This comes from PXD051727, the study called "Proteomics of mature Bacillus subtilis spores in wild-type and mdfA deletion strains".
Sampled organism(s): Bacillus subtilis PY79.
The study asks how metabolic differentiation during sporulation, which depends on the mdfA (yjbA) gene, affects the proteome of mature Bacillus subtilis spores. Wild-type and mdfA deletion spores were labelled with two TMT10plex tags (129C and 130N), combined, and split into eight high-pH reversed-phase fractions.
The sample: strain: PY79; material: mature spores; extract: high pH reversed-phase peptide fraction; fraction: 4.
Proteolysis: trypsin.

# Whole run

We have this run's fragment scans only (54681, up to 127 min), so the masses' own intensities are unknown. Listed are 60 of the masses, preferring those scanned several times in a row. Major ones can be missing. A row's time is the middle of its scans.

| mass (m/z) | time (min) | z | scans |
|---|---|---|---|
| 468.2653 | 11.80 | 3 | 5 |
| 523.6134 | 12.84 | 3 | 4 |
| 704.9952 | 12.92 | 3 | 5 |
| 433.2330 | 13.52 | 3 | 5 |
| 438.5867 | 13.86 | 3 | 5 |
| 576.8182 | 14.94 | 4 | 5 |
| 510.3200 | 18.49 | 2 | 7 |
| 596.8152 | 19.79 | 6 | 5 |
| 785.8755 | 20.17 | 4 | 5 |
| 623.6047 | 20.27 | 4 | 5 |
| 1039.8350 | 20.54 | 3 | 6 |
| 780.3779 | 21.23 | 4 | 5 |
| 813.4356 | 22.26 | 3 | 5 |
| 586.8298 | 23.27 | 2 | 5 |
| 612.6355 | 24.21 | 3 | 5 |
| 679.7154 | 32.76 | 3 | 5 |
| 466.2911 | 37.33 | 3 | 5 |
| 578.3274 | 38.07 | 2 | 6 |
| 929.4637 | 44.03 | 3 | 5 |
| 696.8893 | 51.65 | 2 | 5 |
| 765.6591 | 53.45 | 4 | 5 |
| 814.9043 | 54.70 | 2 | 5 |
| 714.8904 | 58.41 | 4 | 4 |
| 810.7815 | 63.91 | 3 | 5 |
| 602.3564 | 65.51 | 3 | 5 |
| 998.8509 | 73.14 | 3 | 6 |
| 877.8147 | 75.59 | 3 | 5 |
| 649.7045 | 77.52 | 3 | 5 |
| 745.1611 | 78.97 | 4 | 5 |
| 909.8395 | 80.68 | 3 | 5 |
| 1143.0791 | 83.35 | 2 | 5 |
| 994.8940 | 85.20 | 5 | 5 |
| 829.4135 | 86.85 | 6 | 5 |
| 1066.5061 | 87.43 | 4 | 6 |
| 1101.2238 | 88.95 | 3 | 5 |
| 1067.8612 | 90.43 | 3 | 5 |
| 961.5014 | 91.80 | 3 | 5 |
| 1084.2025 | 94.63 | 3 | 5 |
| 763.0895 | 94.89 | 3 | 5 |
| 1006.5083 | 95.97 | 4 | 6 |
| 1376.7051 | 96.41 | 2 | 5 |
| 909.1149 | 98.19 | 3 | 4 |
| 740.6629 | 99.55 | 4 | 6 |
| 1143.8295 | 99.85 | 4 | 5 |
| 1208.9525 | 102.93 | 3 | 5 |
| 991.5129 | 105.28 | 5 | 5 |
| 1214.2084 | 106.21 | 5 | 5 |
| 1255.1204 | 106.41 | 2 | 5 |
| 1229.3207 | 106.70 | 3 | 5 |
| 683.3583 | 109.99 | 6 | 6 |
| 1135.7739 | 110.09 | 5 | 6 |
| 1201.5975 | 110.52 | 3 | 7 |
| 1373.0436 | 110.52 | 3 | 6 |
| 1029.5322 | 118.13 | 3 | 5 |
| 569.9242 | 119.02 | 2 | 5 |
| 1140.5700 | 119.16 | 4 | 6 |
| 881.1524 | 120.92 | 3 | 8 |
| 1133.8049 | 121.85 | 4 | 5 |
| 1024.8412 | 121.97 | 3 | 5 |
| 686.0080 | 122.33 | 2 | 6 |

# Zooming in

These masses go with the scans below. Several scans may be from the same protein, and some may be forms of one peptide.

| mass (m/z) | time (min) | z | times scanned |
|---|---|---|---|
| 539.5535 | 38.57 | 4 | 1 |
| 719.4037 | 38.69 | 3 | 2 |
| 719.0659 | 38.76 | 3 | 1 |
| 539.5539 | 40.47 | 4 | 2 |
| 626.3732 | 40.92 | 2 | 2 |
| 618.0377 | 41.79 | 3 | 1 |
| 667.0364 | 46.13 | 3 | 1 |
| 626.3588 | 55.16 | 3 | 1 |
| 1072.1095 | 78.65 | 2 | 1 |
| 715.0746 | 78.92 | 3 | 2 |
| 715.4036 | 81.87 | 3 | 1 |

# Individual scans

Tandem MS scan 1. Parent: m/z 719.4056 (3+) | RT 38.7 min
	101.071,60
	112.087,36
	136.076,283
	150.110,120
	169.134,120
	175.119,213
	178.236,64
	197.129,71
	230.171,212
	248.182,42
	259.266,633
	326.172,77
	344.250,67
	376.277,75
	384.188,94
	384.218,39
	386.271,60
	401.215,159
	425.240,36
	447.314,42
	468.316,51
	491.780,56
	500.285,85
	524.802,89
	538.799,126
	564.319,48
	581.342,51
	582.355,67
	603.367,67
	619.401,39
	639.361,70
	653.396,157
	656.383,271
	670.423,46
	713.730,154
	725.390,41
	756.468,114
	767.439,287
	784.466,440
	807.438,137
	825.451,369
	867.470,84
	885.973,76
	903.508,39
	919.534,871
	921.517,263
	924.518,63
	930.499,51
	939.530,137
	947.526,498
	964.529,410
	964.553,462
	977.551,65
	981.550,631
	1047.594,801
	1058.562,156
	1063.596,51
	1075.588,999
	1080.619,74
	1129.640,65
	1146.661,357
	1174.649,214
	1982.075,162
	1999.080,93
Top hit: (+229.16)-RVGGANYQVPVEVRPER via the M+1 peak
Probability correct: 0.99
Next best: none in contention
From: Small ribosomal subunit protein uS7 (rpsG, P21469)
Ion assignments: 101.071: Q immonium, 112.087: R-17 immonium, 136.076: Y immonium, 169.134: VP-28 internal, 175.119: y(1), 197.129: VP internal, 230.171: cleaved tag, 326.172: PVE internal, 384.188: y(3)-17, 384.218: b(6)-17^2+, 386.271: b(1), 401.215: y(3), 425.240: VPVE internal, 468.316: b(2)-17, 581.342: PVEVR internal, 582.355: b(4)-17, 639.361: y(5)-17, 653.396: b(5)-17, 656.383: y(5), 670.423: b(5), 756.468: a(6), 767.439: b(6)-17, 784.466: b(6), 807.438: y(14)^2+, 867.470: y(7)-17, 919.534: a(7), 930.499: b(7)-17, 947.526: b(7), 964.529: y(8)-17, 981.550: y(8), 1047.594: a(8), 1058.562: b(8)-17, 1063.596: y(9)-17, 1075.588: b(8), 1080.619: y(9), 1146.661: a(9), 1174.649: b(9)

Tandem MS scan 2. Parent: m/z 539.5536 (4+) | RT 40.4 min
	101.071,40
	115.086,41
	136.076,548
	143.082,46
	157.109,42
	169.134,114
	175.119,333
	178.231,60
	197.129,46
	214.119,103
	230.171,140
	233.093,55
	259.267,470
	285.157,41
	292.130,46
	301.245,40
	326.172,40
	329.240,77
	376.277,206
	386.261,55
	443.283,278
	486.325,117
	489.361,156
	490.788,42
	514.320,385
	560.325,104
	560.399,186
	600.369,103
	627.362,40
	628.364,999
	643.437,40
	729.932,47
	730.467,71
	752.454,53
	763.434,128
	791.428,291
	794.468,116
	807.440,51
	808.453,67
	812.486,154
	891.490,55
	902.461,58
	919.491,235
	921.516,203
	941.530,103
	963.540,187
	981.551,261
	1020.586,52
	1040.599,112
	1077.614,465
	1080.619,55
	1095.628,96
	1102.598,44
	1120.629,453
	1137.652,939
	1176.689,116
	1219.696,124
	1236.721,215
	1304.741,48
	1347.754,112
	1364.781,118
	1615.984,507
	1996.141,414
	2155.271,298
Top hit: (+229.16)-VGGANYQVPVEVRPERR
Probability correct: 0.99
Next best: none in contention
From: Small ribosomal subunit protein uS7 (rpsG, P21469)
Ion assignments: 101.071: Q immonium, 136.076: Y immonium, 157.109: y(1)-18, 169.134: VP-28 internal, 175.119: y(1), 197.129: VP internal, 230.171: cleaved tag, 292.130: YQ internal, 301.245: a(1), 326.172: PVE internal, 329.240: b(1), 386.261: b(2), 443.283: b(3), 486.325: a(4), 514.320: b(4), 560.325: y(9)-18^2+, 600.369: a(5), 628.364: b(5), 763.434: a(6), 791.428: b(6), 812.486: y(6), 891.490: a(7), 902.461: b(7)-17, 919.491: b(7), 941.530: y(7), 1040.599: y(8), 1120.629: y(9)-17, 1137.652: y(9), 1219.696: y(10)-17, 1236.721: y(10), 1347.754: y(11)-17, 1364.781: y(11)

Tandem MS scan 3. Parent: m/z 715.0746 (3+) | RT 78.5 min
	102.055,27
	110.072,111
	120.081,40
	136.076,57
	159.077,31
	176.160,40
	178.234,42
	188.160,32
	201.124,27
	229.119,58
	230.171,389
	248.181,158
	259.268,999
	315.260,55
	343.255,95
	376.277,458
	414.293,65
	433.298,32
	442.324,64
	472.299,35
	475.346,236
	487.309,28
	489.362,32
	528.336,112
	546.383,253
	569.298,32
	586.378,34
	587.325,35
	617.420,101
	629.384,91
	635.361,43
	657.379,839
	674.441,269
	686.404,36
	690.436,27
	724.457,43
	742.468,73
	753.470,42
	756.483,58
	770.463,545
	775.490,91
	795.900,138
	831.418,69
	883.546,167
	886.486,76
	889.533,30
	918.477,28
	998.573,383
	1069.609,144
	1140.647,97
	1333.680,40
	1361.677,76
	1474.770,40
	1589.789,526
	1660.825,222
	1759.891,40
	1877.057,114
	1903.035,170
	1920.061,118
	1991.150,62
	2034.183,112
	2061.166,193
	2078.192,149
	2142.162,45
Top hit: (+229.16)-LANEILDAANNTGAAVK(+229.16)
Probability correct: 0.99
Next best: none in contention
From: Small ribosomal subunit protein uS7 (rpsG, P21469)
Ion assignments: 102.055: E immonium, 159.077: TG internal, 201.124: LD-28 internal, 229.119: LD internal, 230.171: cleaved tag, 315.260: a(1), 343.255: b(1), 376.277: y(1), 414.293: b(2), 475.346: y(2), 528.336: b(3), 546.383: y(3), 617.420: y(4), 629.384: a(4), 657.379: b(4), 674.441: y(5), 742.468: a(5), 770.463: b(5), 775.490: y(6), 883.546: b(6), 889.533: y(7), 998.573: b(7), 1069.609: b(8), 1140.647: b(9)

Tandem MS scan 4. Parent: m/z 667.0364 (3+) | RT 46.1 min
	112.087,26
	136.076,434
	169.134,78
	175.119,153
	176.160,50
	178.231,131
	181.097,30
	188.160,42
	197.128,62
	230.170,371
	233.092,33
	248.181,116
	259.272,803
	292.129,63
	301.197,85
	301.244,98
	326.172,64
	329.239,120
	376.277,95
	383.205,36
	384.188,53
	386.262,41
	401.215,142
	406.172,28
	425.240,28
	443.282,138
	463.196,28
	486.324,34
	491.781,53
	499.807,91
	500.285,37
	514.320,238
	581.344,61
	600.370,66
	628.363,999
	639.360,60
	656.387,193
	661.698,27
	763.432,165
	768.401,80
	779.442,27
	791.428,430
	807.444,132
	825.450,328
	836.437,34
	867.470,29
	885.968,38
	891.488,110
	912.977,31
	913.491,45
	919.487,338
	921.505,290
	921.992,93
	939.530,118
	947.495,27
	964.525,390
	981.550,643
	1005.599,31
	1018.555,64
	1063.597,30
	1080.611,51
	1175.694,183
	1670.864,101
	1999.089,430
Against scan 2, the neutral mass is about 156.10 Da lighter. Shared peaks include scan 2's b(1), b(2), b(3), b(4), b(5), b(6), b(7) and y(1). Shifted by that mass: scan 2's y(6) to 656.387 (y(5) here), y(9) to 981.550 (y(8) here), y(10) to 1080.611 (y(9) here).
Top hit: (+229.16)-VGGANYQVPVEVRPER
Probability correct: 0.99
Next best: none in contention
From: Small ribosomal subunit protein uS7 (rpsG, P21469)
Ion assignments: 112.087: R-17 immonium, 136.076: Y immonium, 169.134: VP-28 internal, 175.119: y(1), 197.128: VP internal, 230.170: cleaved tag, 292.129: YQ internal, 301.244: a(1), 326.172: PVE internal, 329.239: b(1), 383.205: y(3)-18, 384.188: y(3)-17, 386.262: b(2), 401.215: y(3), 406.172: NYQ internal, 425.240: VPVE internal, 443.282: b(3), 486.324: a(4), 514.320: b(4), 581.344: PVEVR internal, 600.370: a(5), 628.363: b(5), 639.360: y(5)-17, 656.387: y(5), 763.432: a(6), 768.401: y(6)-17, 791.428: b(6), 867.470: y(7)-17, 891.488: a(7), 919.487: b(7), 964.525: y(8)-17, 981.550: y(8), 1018.555: b(8), 1063.597: y(9)-17, 1080.611: y(9), 1670.864: y(15), 1999.089: p

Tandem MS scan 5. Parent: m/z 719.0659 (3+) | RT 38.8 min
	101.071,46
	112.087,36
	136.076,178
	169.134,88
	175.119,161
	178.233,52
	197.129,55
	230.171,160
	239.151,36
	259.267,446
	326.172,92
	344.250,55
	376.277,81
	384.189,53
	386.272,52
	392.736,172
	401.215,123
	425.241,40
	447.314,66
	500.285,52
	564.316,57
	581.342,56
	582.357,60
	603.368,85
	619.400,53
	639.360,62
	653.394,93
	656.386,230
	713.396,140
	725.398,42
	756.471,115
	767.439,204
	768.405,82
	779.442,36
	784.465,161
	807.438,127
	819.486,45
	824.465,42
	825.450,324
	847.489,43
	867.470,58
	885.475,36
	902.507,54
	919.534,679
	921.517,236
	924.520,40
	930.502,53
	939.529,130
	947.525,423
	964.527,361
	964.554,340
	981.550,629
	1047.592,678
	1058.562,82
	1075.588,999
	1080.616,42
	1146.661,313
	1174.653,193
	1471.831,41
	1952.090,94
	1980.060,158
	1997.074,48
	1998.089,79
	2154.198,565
Against scan 4, the neutral mass is about 156.09 Da heavier. The peaks in common include that scan's y(1), y(3), y(5), y(8) and y(9). Moved by the same mass: that scan's b(5) to 784.465 (b(6) here), b(6) to 947.525 (b(7) here), b(7) to 1075.588 (b(8) here), b(8) to 1174.653 (b(9) here).
Top hit: (+229.16)-RVGGANYQVPVEVRPER
Probability correct: 0.99
Next best: none in contention
From: Small ribosomal subunit protein uS7 (rpsG, P21469)
Ion assignments: 101.071: Q immonium, 112.087: R-17 immonium, 136.076: Y immonium, 169.134: VP-28 internal, 175.119: y(1), 197.129: VP internal, 230.171: cleaved tag, 326.172: PVE internal, 384.189: y(3)-17, 386.272: b(1), 392.736: b(6)^2+, 401.215: y(3), 425.241: VPVE internal, 581.342: PVEVR internal, 582.357: b(4)-17, 639.360: y(5)-17, 653.394: b(5)-17, 656.386: y(5), 713.396: p-17^3+, 756.471: a(6), 767.439: b(6)-17, 768.405: y(6)-17, 784.465: b(6), 867.470: y(7)-17, 885.475: y(16)^2+, 919.534: a(7), 930.502: b(7)-17, 947.525: b(7), 964.527: y(8)-17, 981.550: y(8), 1047.592: a(8), 1058.562: b(8)-17, 1075.588: b(8), 1080.616: y(9), 1146.661: a(9), 1174.653: b(9)

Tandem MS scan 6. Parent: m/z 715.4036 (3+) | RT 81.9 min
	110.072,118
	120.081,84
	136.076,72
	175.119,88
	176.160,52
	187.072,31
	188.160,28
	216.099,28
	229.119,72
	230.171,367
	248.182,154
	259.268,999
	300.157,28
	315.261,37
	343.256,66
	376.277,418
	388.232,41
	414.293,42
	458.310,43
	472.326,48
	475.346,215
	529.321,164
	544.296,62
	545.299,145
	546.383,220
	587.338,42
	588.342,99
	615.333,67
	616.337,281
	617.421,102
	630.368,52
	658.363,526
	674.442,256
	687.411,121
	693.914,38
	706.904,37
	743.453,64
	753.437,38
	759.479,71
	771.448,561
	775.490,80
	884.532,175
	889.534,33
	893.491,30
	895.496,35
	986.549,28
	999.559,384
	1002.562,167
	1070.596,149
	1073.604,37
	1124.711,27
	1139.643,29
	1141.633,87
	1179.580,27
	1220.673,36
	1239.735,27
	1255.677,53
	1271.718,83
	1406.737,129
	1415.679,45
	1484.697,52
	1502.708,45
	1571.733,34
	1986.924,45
Relative to scan 3, this peptide measures about 0.99 Da heavier. Recurring here: that scan's b(2), y(1), y(2), y(3), y(4), y(5), y(6) and y(7). Shifted by that mass: that scan's b(3) to 529.321, b(4) to 658.363, b(5) to 771.448, b(6) to 884.532, b(7) to 999.559.
Top hit: (+229.16)-LAN(+0.98)EILDAANNTGAAVK(+229.16)
Probability correct: 0.99
Next best: none in contention
From: Small ribosomal subunit protein uS7 (rpsG, P21469)
Ion assignments: 187.072: AN(+0.98) internal, 216.099: NT internal, 229.119: LD internal, 230.171: cleaved tag, 300.157: LDA internal, 315.261: a(1), 343.256: b(1), 376.277: y(1), 414.293: b(2), 475.346: y(2), 529.321: b(3), 546.383: y(3), 617.421: y(4), 630.368: a(4), 658.363: b(4), 674.442: y(5), 743.453: a(5), 753.437: b(5)-18, 771.448: b(5), 775.490: y(6), 884.532: b(6), 889.534: y(7), 986.549: y(8)-17, 999.559: b(7), 1070.596: b(8), 1141.633: b(9), 1255.677: b(10)

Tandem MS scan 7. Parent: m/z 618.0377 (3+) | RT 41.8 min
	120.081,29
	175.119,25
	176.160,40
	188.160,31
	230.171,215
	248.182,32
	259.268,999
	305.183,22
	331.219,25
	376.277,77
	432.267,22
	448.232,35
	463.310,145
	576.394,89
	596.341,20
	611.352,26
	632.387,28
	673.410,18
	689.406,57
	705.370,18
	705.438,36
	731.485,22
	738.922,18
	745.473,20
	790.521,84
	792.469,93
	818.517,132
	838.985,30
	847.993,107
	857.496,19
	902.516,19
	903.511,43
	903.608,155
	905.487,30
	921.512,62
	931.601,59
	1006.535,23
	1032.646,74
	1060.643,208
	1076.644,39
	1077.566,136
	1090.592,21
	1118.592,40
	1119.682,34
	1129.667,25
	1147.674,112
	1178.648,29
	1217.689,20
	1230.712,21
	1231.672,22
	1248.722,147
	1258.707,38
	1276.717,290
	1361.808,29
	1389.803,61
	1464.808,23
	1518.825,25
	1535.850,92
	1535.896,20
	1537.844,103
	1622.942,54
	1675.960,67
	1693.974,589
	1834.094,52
Top hit: (+229.16)-SK(+229.16)GSIESEISK(+229.16)
Probability correct: 0.99
Next best: none in contention
From: Uncharacterized protein YbcI (ybcI, O34380)
Ion assignments: 230.171: cleaved tag, 376.277: y(1), 463.310: y(2), 576.394: y(3), 705.438: y(4), 731.485: b(3), 738.922: b(10)^2+, 790.521: a(4), 792.469: y(5), 818.517: b(4), 903.608: a(5), 921.512: y(6), 931.601: b(5), 1032.646: a(6), 1060.643: b(6), 1119.682: a(7), 1129.667: b(7)-18, 1147.674: b(7), 1178.648: y(9), 1248.722: a(8), 1258.707: b(8)-18, 1276.717: b(8), 1361.808: a(9), 1389.803: b(9), 1535.896: y(10)

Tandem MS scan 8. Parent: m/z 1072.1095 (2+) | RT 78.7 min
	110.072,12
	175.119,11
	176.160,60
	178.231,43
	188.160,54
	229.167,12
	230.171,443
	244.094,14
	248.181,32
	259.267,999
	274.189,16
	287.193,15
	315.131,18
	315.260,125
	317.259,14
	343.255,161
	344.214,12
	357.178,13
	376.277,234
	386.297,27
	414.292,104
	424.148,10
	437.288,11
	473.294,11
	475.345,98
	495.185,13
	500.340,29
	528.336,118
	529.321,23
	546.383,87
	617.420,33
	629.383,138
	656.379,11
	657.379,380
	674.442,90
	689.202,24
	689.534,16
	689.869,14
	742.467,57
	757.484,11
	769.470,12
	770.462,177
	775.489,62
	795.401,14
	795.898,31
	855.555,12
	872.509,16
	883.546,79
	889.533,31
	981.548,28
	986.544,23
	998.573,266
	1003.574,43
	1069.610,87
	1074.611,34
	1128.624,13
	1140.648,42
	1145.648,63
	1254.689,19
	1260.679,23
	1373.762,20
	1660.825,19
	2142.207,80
The same neutral mass as scan 3, in a different charge state and at about the same time. The peaks in common include that scan's b(9), y(1), y(2), y(3), y(4), y(5), y(6) and y(7).
Top hit: (+229.16)-LANEILDAANNTGAAVK(+229.16)
Probability correct: 0.99
Next best: none in contention
From: Small ribosomal subunit protein uS7 (rpsG, P21469)
Ion assignments: 230.171: cleaved tag, 244.094: NE internal, 315.131: ANE internal, 315.260: a(1), 343.255: b(1), 357.178: NEI internal, 376.277: y(1), 386.297: a(2), 414.292: b(2), 475.345: y(2), 500.340: a(3), 528.336: b(3), 546.383: y(3), 617.420: y(4), 629.383: a(4), 657.379: b(4), 674.442: y(5), 742.467: a(5), 757.484: y(6)-18, 770.462: b(5), 775.489: y(6), 855.555: a(6), 872.509: y(7)-17, 883.546: b(6), 889.533: y(7), 981.548: b(7)-17, 986.544: y(8)-17, 998.573: b(7), 1003.574: y(8), 1069.610: b(8), 1074.611: y(9), 1128.624: y(10)-17, 1140.648: b(9), 1145.648: y(10), 1254.689: b(10), 1260.679: y(11), 1373.762: y(12)

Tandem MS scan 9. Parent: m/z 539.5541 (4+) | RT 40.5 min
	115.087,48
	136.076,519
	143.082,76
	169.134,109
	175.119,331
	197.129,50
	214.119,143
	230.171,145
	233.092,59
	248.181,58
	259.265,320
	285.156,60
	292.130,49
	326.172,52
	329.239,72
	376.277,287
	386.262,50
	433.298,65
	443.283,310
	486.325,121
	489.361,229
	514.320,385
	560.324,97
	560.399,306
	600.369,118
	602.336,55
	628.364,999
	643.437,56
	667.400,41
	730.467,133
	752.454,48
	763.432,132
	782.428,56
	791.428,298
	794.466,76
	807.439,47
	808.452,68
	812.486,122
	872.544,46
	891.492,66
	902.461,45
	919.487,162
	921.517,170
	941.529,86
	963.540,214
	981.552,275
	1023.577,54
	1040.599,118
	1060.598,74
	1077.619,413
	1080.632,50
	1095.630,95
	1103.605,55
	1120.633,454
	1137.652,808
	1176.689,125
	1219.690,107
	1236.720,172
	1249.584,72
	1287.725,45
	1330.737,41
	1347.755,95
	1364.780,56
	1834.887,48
The same precursor as scan 2 and at about the same time. The peaks in common include that scan's b(7), y(1), y(6), y(7), y(8), y(9), y(10) and y(11).
Top hit: (+229.16)-VGGANYQVPVEVRPERR
Probability correct: 0.99
Next best: none in contention
From: Small ribosomal subunit protein uS7 (rpsG, P21469)
Ion assignments: 136.076: Y immonium, 169.134: VP-28 internal, 175.119: y(1), 197.129: VP internal, 230.171: cleaved tag, 292.130: YQ internal, 326.172: PVE internal, 329.239: b(1), 386.262: b(2), 443.283: b(3), 486.325: a(4), 514.320: b(4), 560.324: y(9)-18^2+, 600.369: a(5), 628.364: b(5), 763.432: a(6), 791.428: b(6), 812.486: y(6), 891.492: a(7), 902.461: b(7)-17, 919.487: b(7), 941.529: y(7), 1023.577: y(8)-17, 1040.599: y(8), 1120.633: y(9)-17, 1137.652: y(9), 1219.690: y(10)-17, 1236.720: y(10), 1347.755: y(11)-17, 1364.780: y(11)

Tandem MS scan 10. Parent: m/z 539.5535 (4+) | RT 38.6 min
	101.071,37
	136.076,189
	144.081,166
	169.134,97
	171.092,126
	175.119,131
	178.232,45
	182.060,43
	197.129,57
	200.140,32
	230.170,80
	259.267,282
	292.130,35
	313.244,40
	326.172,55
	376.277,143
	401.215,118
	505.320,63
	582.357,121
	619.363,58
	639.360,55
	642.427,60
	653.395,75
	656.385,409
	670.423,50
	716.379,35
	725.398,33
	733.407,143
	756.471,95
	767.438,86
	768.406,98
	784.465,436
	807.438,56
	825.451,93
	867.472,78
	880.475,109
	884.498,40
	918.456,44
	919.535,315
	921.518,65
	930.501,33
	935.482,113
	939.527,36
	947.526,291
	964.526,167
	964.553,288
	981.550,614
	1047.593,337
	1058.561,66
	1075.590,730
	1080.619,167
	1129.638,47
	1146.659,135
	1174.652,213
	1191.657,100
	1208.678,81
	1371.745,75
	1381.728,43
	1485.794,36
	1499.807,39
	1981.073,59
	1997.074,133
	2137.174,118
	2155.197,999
Same neutral mass as scan 5, at another charge and at about the same time. Recurring here: that scan's b(7), b(8), b(9), y(1), y(3), y(5), y(8) and y(9).
Top hit: (+229.16)-RVGGANYQVPVEVRPER
Probability correct: 0.99
Next best: none in contention
From: Small ribosomal subunit protein uS7 (rpsG, P21469)
Ion assignments: 101.071: Q immonium, 136.076: Y immonium, 169.134: VP-28 internal, 175.119: y(1), 197.129: VP internal, 230.170: cleaved tag, 292.130: YQ internal, 326.172: PVE internal, 401.215: y(3), 582.357: b(4)-17, 639.360: y(5)-17, 642.427: a(5), 653.395: b(5)-17, 656.385: y(5), 670.423: b(5), 756.471: a(6), 767.438: b(6)-17, 768.406: y(6)-17, 784.465: b(6), 807.438: y(14)^2+, 867.472: y(7)-17, 884.498: y(7), 919.535: a(7), 930.501: b(7)-17, 947.526: b(7), 964.526: y(8)-17, 981.550: y(8), 1047.593: a(8), 1058.561: b(8)-17, 1075.590: b(8), 1080.619: y(9), 1146.659: a(9), 1174.652: b(9), 1191.657: y(10)-17, 1208.678: y(10), 1371.745: y(11), 1485.794: y(12), 1499.807: b(12), 1981.073: b(16), 2155.197: p

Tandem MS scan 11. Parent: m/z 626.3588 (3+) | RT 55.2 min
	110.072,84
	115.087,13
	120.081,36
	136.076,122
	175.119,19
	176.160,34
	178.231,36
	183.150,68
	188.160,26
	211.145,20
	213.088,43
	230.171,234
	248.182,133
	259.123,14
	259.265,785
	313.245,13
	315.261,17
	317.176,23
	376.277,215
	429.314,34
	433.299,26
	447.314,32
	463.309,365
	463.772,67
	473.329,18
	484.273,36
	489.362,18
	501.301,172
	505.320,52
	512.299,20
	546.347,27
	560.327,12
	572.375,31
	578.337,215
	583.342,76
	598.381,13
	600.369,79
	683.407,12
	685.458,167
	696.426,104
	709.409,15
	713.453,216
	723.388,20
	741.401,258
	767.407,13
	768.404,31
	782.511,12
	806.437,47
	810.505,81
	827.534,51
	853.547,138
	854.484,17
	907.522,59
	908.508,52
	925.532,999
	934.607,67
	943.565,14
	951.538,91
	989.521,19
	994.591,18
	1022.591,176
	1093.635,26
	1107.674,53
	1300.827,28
Top hit: (+229.16)-RDVLPDPIYN(+0.98)SK(+229.16) via the M+1 peak
Probability correct: 0.90
Next best: none in contention
From: Small ribosomal subunit protein uS7 (rpsG, P21469)
Ion assignments: 136.076: Y immonium, 183.150: LP-28 internal, 211.145: LP internal, 213.088: PD internal, 230.171: cleaved tag, 376.277: y(1), 463.309: y(2), 484.273: b(2)-17, 501.301: b(2), 560.327: y(3)-18, 572.375: a(3), 578.337: y(3), 583.342: b(3)-17, 600.369: b(3), 685.458: a(4), 696.426: b(4)-17, 713.453: b(4), 723.388: y(4)-18, 741.401: y(4), 782.511: a(5), 810.505: b(5), 854.484: y(5), 907.522: b(6)-18, 908.508: b(6)-17, 925.532: b(6), 951.538: y(6), 994.591: a(7), 1022.591: b(7)

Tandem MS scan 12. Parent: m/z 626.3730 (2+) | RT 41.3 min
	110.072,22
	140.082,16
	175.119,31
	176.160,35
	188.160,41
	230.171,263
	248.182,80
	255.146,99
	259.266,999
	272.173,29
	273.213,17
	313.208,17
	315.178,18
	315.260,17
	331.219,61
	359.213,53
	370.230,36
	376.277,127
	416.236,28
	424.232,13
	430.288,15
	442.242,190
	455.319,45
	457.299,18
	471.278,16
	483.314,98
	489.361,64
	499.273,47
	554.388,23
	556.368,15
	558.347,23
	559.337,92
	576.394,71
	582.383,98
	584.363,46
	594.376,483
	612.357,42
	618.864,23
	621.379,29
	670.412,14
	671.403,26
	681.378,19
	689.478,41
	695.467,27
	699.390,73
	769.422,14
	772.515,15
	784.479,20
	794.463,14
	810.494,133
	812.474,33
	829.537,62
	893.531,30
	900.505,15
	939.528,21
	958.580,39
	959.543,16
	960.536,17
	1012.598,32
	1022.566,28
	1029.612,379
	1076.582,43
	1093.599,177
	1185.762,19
Top hit: (+229.16)-EGM(+15.99)LSIK(+229.16)
Probability correct: 0.90
Next best: none in contention
From: Uncharacterized protein YbcI (ybcI, O34380)
Ion assignments: 230.171: cleaved tag, 331.219: a(1), 359.213: b(1), 376.277: y(1), 416.236: b(2), 489.361: y(2), 499.273: b(3)-64, 576.394: y(3), 594.376: p-64^2+, 612.357: b(4)-64, 689.478: y(4), 699.390: b(5)-64, 772.515: y(5)-64, 812.474: b(6)-64, 829.537: y(6)-64, 893.531: y(6)

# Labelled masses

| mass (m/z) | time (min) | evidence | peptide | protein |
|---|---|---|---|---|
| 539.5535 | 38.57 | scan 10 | (+229.16)-RVGGANYQVPVEVRPER | rpsG |
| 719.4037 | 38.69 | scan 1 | (+229.16)-RVGGANYQVPVEVRPER via the M+1 peak | rpsG |
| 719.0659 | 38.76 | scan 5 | (+229.16)-RVGGANYQVPVEVRPER | rpsG |
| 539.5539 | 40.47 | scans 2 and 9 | (+229.16)-VGGANYQVPVEVRPERR | rpsG |
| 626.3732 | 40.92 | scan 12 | (+229.16)-EGM(+15.99)LSIK(+229.16) | ybcI |
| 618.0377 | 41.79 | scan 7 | (+229.16)-SK(+229.16)GSIESEISK(+229.16) | ybcI |
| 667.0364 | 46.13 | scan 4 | (+229.16)-VGGANYQVPVEVRPER | rpsG |
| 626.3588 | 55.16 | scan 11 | (+229.16)-RDVLPDPIYN(+0.98)SK(+229.16) via the M+1 peak | rpsG |
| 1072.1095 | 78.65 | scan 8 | (+229.16)-LANEILDAANNTGAAVK(+229.16) | rpsG |
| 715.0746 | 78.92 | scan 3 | (+229.16)-LANEILDAANNTGAAVK(+229.16) | rpsG |
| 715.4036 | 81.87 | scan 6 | (+229.16)-LAN(+0.98)EILDAANNTGAAVK(+229.16) | rpsG |

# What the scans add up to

- Scans 1, 2, 3, 4, 5, 6, 8, 9, 10 and 11: 5 peptides of Small ribosomal subunit protein uS7 (rpsG, P21469). These scans cover residues 10-21, 79-96 and 120-136 of its 156 residues.
- Scans 7 and 12: 2 peptides of Uncharacterized protein YbcI (ybcI, O34380). These scans cover residues 4-14 and 60-66 of its 124 residues.